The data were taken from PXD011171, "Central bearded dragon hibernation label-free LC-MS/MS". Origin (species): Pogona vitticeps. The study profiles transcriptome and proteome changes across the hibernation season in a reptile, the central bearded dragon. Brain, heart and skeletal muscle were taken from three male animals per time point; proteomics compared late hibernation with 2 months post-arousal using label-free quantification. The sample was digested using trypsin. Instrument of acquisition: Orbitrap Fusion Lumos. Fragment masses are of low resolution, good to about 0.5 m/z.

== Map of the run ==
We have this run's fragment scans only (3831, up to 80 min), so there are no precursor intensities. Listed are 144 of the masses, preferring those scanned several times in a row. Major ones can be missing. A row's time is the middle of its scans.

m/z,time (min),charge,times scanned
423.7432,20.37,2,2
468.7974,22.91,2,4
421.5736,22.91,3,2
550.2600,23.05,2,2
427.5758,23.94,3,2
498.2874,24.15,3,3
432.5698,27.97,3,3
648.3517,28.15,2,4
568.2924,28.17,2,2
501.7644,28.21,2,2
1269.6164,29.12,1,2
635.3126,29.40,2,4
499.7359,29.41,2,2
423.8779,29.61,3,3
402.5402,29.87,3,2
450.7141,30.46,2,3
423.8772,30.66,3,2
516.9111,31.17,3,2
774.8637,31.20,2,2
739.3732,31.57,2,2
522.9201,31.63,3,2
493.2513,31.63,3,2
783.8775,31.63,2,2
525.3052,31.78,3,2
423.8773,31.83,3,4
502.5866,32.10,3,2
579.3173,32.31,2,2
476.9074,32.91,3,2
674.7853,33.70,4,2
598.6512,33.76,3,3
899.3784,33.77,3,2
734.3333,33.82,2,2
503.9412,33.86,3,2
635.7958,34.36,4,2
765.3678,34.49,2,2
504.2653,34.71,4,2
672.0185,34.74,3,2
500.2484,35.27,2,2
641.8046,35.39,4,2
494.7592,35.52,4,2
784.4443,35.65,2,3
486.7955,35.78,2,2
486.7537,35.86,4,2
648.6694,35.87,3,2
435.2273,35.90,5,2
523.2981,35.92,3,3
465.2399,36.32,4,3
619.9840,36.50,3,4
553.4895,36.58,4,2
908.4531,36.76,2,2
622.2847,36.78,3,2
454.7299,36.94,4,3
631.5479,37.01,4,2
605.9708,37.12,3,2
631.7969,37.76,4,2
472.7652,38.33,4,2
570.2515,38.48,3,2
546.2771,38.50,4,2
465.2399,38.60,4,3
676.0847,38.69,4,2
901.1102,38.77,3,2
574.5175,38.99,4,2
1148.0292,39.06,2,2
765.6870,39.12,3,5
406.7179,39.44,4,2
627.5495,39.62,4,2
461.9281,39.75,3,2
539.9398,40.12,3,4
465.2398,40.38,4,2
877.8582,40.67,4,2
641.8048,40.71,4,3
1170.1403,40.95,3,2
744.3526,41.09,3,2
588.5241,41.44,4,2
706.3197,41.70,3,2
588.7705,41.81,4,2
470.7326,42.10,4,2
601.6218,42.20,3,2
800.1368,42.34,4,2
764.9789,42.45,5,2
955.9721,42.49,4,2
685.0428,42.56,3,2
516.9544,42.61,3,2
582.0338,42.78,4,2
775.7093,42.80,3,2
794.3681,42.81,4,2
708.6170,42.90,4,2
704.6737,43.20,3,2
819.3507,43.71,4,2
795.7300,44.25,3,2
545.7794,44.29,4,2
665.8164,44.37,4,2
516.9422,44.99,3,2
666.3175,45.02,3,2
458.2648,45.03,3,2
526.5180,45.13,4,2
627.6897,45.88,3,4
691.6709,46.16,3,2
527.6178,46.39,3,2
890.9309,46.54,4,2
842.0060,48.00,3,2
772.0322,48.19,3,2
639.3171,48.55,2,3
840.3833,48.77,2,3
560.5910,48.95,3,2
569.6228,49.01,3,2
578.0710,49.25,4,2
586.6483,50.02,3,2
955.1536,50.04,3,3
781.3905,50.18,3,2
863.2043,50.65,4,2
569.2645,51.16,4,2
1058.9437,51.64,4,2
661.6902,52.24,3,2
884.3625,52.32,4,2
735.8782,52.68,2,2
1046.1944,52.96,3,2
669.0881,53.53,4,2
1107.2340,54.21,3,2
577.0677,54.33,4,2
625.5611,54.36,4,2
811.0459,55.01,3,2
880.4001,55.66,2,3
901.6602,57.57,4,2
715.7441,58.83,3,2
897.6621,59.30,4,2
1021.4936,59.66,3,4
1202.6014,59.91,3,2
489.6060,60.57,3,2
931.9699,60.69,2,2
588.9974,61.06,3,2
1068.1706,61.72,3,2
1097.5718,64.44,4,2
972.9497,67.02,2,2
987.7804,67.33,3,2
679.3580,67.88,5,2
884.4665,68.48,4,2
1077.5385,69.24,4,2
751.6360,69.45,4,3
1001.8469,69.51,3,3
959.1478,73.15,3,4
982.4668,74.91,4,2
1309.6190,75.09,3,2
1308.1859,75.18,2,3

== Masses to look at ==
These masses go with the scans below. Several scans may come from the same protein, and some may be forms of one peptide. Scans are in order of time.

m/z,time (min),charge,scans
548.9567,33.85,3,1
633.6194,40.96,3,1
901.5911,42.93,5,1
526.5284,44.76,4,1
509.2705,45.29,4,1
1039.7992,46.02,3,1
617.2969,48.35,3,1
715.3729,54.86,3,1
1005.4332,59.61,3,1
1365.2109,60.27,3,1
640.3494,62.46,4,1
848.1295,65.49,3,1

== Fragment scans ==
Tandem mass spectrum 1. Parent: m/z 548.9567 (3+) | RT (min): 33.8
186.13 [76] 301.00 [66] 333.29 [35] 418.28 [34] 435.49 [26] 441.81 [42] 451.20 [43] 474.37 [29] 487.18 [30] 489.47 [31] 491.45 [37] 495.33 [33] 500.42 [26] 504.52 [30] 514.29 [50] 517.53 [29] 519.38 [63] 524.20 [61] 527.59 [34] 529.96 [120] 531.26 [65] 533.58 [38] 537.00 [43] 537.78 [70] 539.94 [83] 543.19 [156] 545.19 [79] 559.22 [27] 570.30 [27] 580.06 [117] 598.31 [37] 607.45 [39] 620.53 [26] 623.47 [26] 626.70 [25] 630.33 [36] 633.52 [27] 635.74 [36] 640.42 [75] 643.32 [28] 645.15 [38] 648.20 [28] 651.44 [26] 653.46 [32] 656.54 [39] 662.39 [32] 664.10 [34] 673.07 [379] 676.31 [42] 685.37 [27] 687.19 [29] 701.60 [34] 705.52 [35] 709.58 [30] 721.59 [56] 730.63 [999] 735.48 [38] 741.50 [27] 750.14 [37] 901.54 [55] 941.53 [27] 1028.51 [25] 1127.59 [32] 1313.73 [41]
Candidates, best first:
#1 GKDGETRPVSVSVGEK - 0.99
Source protein: 10 kDa heat shock protein, mitochondrial (HSPE1, A0A6J0TQY0)
Assigned peaks: 186.13 [b2], 333.29 [y3], 487.18 [b5], 514.29 [b10^2], 519.38 [y5], 543.19 [p-18^3], 570.30 [b6-18], 580.06 [y11^2], 607.45 [b12^2], 673.07 [y13^2], 685.37 [b14^2], 705.52 [y7], 730.63 [y14^2], 750.14 [b15^2], 901.54 [y9]

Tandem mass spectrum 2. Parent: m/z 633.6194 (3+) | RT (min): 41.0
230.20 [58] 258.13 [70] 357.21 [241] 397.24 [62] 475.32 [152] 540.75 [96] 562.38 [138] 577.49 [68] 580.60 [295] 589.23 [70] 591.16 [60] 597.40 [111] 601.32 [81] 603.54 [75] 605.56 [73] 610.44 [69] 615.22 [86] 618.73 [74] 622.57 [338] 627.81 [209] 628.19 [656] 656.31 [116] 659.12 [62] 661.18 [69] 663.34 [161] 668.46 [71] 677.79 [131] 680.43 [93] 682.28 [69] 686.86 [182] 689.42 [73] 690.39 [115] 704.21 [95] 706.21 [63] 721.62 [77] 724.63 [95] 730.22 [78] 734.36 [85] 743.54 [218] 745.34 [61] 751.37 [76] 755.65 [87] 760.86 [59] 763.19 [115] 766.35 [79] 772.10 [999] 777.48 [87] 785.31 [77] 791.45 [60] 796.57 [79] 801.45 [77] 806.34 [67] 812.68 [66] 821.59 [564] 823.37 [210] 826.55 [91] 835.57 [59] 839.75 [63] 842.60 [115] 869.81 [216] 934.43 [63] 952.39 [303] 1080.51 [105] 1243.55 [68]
Candidates, best first:
#1 C(+57.02)PVGLEYKEC(+57.02)TSPC(+57.02)AK - 0.99
Source protein: von Willebrand factor (VWF, A0A6J0T5S2)
Assigned peaks: 230.20 [a2], 258.13 [b2], 357.21 [b3], 475.32 [y4], 540.75 [y9^2], 562.38 [y5], 580.60 [y15^3], 618.73 [b10^2], 622.57 [y10^2], 627.81 [p-18^3], 656.31 [b6], 663.34 [y6], 677.79 [y11-18^2], 686.86 [y11^2], 734.36 [y12-18^2], 743.54 [y12^2], 772.10 [y13^2], 791.45 [a7], 801.45 [b7-18], 806.34 [y7-17], 821.59 [y14^2], 823.37 [y7], 869.81 [y15^2], 934.43 [y8-18], 952.39 [y8], 1080.51 [y9], 1243.55 [y10]

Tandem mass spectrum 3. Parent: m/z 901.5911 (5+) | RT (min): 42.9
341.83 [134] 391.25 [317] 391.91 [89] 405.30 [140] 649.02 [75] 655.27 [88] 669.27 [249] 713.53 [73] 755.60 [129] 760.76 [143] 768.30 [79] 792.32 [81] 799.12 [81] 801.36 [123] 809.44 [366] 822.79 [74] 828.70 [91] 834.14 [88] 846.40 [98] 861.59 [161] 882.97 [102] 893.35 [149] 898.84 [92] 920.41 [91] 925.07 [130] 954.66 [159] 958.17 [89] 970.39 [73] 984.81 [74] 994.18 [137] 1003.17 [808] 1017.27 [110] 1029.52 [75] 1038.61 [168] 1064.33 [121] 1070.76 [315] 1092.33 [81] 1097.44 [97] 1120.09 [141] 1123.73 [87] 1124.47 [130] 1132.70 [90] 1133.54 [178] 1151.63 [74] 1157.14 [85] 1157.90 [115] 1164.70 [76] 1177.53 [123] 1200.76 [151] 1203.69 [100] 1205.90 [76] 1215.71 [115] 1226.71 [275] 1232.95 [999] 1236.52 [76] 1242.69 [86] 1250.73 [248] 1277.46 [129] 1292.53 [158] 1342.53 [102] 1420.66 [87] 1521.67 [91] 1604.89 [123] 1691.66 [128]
Candidates, best first:
#1 HGNKC(+57.02)IVPETC(+57.02)PC(+57.02)FHNGQEYAPGETVTKDC(+57.02)NTC(+57.02)IC(+57.02)HGR - 0.90
Source protein: von Willebrand factor (VWF, A0A6J0T5S2)
Assigned peaks: 405.30 [b7^2], 649.02 [b11^2], 792.32 [b7-17], 809.44 [b7], 834.14 [b21^3], 861.59 [y14^2], 954.66 [y16^2], 984.81 [y25^3], 1003.17 [y17^2], 1017.27 [y8], 1038.61 [y18^2], 1120.09 [y19^2], 1123.73 [y28^3], 1124.47 [b19-18^2], 1133.54 [b19^2], 1177.53 [y9], 1205.90 [b20-18^2], 1232.95 [y31^3], 1250.73 [b21^2], 1277.46 [y22^2], 1292.53 [y10], 1420.66 [y11], 1521.67 [y12], 1604.89 [y27^2]

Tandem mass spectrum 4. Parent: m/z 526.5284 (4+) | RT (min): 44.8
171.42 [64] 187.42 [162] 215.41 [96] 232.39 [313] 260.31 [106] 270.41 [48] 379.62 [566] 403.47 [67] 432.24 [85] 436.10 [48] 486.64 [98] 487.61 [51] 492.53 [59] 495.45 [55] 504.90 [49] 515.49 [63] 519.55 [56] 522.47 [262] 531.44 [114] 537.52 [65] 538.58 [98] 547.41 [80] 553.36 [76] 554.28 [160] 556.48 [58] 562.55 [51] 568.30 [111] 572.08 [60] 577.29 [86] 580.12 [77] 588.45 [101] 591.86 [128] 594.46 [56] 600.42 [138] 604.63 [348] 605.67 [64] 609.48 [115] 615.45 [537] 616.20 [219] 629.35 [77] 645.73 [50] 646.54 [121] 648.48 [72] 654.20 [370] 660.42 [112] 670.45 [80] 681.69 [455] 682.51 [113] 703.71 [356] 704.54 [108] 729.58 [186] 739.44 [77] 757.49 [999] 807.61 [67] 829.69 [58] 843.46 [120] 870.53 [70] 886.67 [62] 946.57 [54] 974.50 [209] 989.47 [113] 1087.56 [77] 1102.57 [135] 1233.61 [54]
Candidates, best first:
#1 C(+57.02)VADTVTKGGIMIPEKAQGK - 0.99
Source protein: 10 kDa heat shock protein, mitochondrial (HSPE1, A0A6J0TQY0)
Assigned peaks: 379.62 [y7^2], 495.45 [b10^2], 522.47 [p-18^4], 531.44 [y5], 547.41 [b5 or y16-18^3], 660.42 [y6], 729.58 [y14^2], 739.44 [y7-18], 757.49 [y7], 829.69 [y16^2], 870.53 [y8], 886.67 [b17^2], 989.47 [b10], 1102.57 [b11], 1233.61 [b12]

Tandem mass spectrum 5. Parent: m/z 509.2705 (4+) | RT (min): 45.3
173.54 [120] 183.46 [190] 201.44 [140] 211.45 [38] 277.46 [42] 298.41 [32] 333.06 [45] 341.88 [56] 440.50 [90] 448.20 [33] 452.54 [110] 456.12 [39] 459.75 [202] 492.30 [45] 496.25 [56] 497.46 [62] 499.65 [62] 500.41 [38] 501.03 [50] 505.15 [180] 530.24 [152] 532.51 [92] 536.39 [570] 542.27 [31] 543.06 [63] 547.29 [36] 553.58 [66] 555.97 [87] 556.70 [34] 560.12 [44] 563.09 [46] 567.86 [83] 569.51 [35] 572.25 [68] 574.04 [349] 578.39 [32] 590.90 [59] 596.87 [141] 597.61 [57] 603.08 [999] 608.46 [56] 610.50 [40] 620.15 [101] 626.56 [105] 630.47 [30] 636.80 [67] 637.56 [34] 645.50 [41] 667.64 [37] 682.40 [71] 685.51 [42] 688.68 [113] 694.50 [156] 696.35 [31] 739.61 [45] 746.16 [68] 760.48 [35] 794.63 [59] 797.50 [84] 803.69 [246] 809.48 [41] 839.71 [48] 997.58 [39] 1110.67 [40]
Candidates, best first:
#1 EVSLDDHKLSLDELHRK - 0.99
Source protein: Sodium/potassium-transporting ATPase subunit alpha (ATP1A1, A0ABM5FQV5)
Assigned peaks: 440.50 [y3], 459.75 [y11^3], 505.15 [p-18^4], 532.51 [b14^3], 536.39 [y13^3 or y4-17], 555.97 [y9^2], 567.86 [y14-18^3], 574.04 [y14^3], 596.87 [y15-18^3], 603.08 [y15^3], 620.15 [y10^2], 682.40 [y5], 688.68 [y11^2], 746.16 [y12^2], 797.50 [y6], 803.69 [y13^2], 997.58 [y8], 1110.67 [y9]

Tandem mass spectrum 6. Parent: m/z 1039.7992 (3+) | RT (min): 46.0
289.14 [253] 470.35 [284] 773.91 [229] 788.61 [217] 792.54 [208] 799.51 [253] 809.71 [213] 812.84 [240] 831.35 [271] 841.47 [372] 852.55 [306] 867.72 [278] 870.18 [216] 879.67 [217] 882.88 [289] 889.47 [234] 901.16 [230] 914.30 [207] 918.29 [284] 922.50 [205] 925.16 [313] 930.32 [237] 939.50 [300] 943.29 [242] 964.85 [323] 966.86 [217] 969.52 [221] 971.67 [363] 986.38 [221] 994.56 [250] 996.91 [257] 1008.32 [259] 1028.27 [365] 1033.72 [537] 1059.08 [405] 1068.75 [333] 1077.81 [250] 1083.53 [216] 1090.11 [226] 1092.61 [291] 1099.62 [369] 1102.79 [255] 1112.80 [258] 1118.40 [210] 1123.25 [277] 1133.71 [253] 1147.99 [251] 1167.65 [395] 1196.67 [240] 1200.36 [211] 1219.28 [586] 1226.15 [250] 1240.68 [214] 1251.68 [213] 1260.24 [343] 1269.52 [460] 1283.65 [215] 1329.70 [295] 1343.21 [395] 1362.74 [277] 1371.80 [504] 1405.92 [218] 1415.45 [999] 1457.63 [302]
Candidates, best first:
#1 C(+57.02)QSGFTTAEGHGEGQIQC(+57.02)QAEGWKPEPK - 0.99
Source protein: Complement factor H isoform X1 (CFH, A0ABM5G969)
Assigned peaks: 289.14 [b2], 470.35 [y4], 831.35 [b16^2], 841.47 [y7], 943.29 [y16^2], 971.67 [y17^2], 1068.75 [y19^2], 1167.65 [b22^2], 1219.28 [y22^2], 1251.68 [b23-18^2], 1269.52 [y23^2], 1329.70 [y11], 1343.21 [y24^2], 1362.74 [b13 or y25-18^2], 1371.80 [y25^2], 1415.45 [y26^2], 1457.63 [y12]

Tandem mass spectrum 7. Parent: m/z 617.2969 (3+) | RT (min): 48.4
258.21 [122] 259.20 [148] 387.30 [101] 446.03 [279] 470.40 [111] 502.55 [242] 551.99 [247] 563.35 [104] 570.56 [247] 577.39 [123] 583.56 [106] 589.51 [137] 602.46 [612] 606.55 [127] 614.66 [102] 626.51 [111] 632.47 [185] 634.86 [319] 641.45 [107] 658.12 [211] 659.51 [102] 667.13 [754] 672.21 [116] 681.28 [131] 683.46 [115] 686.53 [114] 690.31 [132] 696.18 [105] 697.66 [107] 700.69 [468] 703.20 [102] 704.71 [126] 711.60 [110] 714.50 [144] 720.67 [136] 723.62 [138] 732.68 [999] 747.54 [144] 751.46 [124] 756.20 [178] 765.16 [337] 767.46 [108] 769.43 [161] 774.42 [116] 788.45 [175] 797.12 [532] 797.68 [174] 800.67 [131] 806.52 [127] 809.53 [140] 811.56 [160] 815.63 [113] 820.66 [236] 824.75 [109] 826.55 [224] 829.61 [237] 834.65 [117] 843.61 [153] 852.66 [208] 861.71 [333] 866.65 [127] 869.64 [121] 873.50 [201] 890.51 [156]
Candidates, best first:
#1 GAEEMETVIPTDVM(+15.99)RR - 0.99
Source protein: protein deglycase (PARK7, A0A6J0U6X8)
Assigned peaks: 258.21 [b3], 387.30 [b4], 502.55 [y8^2], 551.99 [y9^2], 577.39 [y4], 602.46 [y10^2], 667.13 [y11^2], 732.68 [y12^2], 797.12 [y13^2], 861.71 [y14^2], 890.51 [y7]

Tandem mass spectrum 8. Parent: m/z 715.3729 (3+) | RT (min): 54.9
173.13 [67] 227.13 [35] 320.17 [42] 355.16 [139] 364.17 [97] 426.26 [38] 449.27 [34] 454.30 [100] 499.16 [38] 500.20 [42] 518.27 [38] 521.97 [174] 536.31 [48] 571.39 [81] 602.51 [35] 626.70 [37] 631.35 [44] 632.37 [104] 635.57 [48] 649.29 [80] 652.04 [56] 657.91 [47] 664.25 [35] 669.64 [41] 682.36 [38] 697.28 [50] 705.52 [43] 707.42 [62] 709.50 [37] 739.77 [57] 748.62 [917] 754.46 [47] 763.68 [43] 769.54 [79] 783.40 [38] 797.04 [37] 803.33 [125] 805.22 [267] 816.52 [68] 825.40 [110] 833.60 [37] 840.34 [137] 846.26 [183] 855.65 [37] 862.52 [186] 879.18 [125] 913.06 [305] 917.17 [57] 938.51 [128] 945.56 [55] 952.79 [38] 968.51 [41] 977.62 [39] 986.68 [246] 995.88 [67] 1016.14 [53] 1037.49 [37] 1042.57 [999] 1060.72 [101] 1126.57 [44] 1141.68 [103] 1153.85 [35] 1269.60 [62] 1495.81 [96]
Candidates, best first:
#1 TAFTDLPEQVPEAISNQKR - 0.99
Source protein: Beta-1-syntrophin (SNTB1, A0ABM5GCL5)
Assigned peaks: 173.13 [b2], 320.17 [b3], 518.27 [b5-18], 521.97 [y9^2], 536.31 [b5], 571.39 [y10^2], 631.35 [b6-18], 632.37 [y5], 635.57 [y11^2], 649.29 [b6], 748.62 [y13^2], 805.22 [y14^2], 816.52 [y7], 862.52 [y15^2], 913.06 [y16^2], 945.56 [y8], 986.68 [y17^2], 1042.57 [y9], 1141.68 [y10], 1269.60 [y11], 1495.81 [y13]

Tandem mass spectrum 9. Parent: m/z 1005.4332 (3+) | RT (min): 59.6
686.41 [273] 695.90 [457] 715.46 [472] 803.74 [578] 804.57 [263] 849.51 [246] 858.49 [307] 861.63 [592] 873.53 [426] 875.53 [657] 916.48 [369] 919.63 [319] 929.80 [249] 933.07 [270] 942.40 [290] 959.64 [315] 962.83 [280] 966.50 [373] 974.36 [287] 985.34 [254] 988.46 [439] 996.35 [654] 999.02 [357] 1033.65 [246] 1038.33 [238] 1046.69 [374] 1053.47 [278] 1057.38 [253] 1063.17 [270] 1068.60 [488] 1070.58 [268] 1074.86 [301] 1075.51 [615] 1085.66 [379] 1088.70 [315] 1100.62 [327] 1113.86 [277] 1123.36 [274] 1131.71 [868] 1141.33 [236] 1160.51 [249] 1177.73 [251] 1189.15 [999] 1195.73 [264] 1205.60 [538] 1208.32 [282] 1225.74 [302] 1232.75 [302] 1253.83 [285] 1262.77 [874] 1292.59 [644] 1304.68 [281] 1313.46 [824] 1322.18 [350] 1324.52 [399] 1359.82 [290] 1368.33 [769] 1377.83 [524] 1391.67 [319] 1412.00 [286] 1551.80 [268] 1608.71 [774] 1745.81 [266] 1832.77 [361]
Candidates, best first:
#1 TC(+57.02)QTFDLGC(+57.02)VSHGC(+57.02)VSGC(+57.02)LC(+57.02)PTGWVR - 0.99
Source protein: von Willebrand factor (VWF, A0A6J0T5S2)
Assigned peaks: 715.46 [y6], 873.53 [y15^2], 875.53 [y7], 966.50 [y17^2], 988.46 [y8], 1046.69 [y18^2], 1070.58 [b19^2], 1074.86 [y19^2], 1131.71 [y20^2], 1189.15 [y21^2], 1205.60 [y10], 1262.77 [y22^2], 1292.59 [y11], 1313.46 [y23^2], 1391.67 [y12], 1551.80 [y13], 1608.71 [y14], 1745.81 [y15], 1832.77 [y16]

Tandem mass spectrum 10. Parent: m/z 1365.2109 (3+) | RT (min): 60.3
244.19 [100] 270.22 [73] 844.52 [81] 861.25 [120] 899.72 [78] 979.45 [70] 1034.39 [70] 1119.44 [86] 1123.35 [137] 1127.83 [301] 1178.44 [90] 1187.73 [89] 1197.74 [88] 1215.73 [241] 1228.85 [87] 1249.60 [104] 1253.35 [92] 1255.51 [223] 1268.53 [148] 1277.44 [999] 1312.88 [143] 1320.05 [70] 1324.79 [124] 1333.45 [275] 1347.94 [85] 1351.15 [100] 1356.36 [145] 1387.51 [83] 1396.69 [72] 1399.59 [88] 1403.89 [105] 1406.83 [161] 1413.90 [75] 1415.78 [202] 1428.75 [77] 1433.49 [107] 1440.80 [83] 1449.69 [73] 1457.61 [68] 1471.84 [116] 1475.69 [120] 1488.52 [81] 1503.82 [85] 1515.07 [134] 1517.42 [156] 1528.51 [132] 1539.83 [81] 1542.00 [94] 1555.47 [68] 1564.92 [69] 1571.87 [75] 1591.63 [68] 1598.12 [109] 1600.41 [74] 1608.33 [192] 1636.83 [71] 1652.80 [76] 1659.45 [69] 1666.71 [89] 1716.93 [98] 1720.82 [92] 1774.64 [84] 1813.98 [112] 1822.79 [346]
Candidates, best first:
#1 SLSYPDTDC(+57.02)NEFC(+57.02)MEGC(+57.02)FC(+57.02)PSGLYRDEQGDC(+57.02)VPK - 0.90
Source protein: von Willebrand factor (VWF, A0A6J0T5S2)
Assigned peaks: 244.19 [y2], 270.22 [b3-18], 1123.35 [y19^2], 1178.44 [b19-18^2 or y20-18^2], 1187.73 [y20^2 or b19^2], 1253.35 [y21^2], 1333.45 [y22^2], 1406.83 [y23^2], 1515.07 [b25-18^2], 1528.51 [y25^2], 1608.33 [y26^2], 1720.82 [y15]

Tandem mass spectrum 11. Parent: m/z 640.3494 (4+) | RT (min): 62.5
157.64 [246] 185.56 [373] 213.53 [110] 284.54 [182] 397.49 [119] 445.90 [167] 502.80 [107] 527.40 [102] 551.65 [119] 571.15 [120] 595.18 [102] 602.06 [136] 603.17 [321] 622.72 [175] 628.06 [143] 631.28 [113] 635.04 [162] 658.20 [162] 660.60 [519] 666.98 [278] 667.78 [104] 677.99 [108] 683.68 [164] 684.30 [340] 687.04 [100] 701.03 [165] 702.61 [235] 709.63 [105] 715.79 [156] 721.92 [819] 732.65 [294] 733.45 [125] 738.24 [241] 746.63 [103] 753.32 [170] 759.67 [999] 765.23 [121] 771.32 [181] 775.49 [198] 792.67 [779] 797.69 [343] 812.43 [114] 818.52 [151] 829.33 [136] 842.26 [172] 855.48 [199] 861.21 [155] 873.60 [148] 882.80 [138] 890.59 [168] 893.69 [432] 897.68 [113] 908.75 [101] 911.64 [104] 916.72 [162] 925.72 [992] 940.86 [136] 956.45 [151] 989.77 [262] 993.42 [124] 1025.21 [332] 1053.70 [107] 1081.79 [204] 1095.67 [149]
Compared with scan 7, the neutral mass is about 708.50 Da heavier. Shared peaks include that scan's y7, y11^2 and y12^2. Shifted by that mass: scan 7's b4 to 1095.67 (b11 here).
Candidates, best first:
#1 ALVILAKGAEEMETVIPTDVM(+15.99)RR - 0.99
Source protein: protein deglycase (PARK7, A0A6J0U6X8)
Assigned peaks: 397.49 [y6^2 or b4], 445.90 [y7^2], 666.98 [y11^2], 709.63 [b7], 732.65 [y12^2], 890.59 [y7], 925.72 [y16^2], 989.77 [y17^2], 1025.21 [y18^2], 1081.79 [y19^2], 1095.67 [b11]

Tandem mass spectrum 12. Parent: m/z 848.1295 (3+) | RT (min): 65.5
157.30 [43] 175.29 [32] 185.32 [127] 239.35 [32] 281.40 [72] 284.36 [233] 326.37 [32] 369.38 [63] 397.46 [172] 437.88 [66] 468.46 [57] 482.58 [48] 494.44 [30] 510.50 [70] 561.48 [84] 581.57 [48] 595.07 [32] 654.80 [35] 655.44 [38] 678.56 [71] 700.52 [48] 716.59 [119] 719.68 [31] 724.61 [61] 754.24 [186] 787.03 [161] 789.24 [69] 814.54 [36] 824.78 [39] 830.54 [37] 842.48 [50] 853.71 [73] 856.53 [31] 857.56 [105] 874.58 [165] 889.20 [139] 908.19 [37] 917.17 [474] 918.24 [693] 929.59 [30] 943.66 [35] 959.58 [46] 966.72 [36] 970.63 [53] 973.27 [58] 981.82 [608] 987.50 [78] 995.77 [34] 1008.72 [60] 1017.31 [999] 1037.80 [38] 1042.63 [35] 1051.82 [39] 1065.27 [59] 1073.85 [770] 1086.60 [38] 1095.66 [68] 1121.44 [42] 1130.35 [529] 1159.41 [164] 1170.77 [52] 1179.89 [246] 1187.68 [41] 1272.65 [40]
Against scan 11, this peptide measures about 16.00 Da lighter. Recurring here: that scan's b11. Shifted by that mass, divided by the ion's charge: that scan's y7 to 874.58, y7^2 to 437.88, y12^2 to 724.61, y17^2 to 981.82, y18^2 to 1017.31.
Candidates, best first:
#1 ALVILAKGAEEMETVIPTDVMRR - 0.99
Source protein: protein deglycase (PARK7, A0A6J0U6X8)
Assigned peaks: 175.29 [y1], 185.32 [b2], 281.40 [y4^2], 284.36 [b3], 369.38 [a4], 397.46 [b4], 437.88 [y7^2], 494.44 [y8^2], 510.50 [b5], 561.48 [y4], 581.57 [b6], 724.61 [y12^2], 787.03 [y21^3], 789.24 [y13^2], 853.71 [y14^2], 856.53 [y7-18], 857.56 [y7-17], 874.58 [y7], 889.20 [y15^2], 966.72 [b10], 970.63 [y8-17], 981.82 [y17^2], 1017.31 [y18^2], 1073.85 [y19^2], 1095.66 [b11], 1130.35 [y20^2], 1179.89 [y21^2]

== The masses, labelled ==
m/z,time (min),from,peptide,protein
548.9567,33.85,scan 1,GKDGETRPVSVSVGEK,HSPE1
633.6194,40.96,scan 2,C(+57.02)PVGLEYKEC(+57.02)TSPC(+57.02)AK,VWF
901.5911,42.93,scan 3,HGNKC(+57.02)IVPETC(+57.02)PC(+57.02)FHNGQEYAPGETVTKDC(+57.02)NTC(+57.02)IC(+57.02)HGR,VWF
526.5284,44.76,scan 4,C(+57.02)VADTVTKGGIMIPEKAQGK,HSPE1
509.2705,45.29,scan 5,EVSLDDHKLSLDELHRK,ATP1A1
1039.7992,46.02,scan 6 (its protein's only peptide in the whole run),C(+57.02)QSGFTTAEGHGEGQIQC(+57.02)QAEGWKPEPK,CFH (rests on one peptide)
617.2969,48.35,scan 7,GAEEMETVIPTDVM(+15.99)RR,PARK7
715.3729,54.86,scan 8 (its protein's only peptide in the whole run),TAFTDLPEQVPEAISNQKR,SNTB1 (rests on one peptide)
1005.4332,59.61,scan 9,TC(+57.02)QTFDLGC(+57.02)VSHGC(+57.02)VSGC(+57.02)LC(+57.02)PTGWVR,VWF
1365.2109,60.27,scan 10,SLSYPDTDC(+57.02)NEFC(+57.02)MEGC(+57.02)FC(+57.02)PSGLYRDEQGDC(+57.02)VPK,VWF
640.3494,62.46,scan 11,ALVILAKGAEEMETVIPTDVM(+15.99)RR,PARK7
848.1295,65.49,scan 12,ALVILAKGAEEMETVIPTDVMRR,PARK7

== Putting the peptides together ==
- Scans 1 and 4: 2 peptides of 10 kDa heat shock protein, mitochondrial (HSPE1, A0A6J0TQY0). These scans cover residues 21-40 and 55-70 of its 102 residues.
- Scans 2, 3, 9 and 10: 4 peptides of von Willebrand factor (VWF, A0A6J0T5S2). These scans cover residues 290-305, 665-698 and 785-848 of its 2805 residues.
- Scans 7, 11 and 12: 2 peptides of protein deglycase (PARK7, A0A6J0U6X8). These scans cover residues 6-28 of its 189 residues.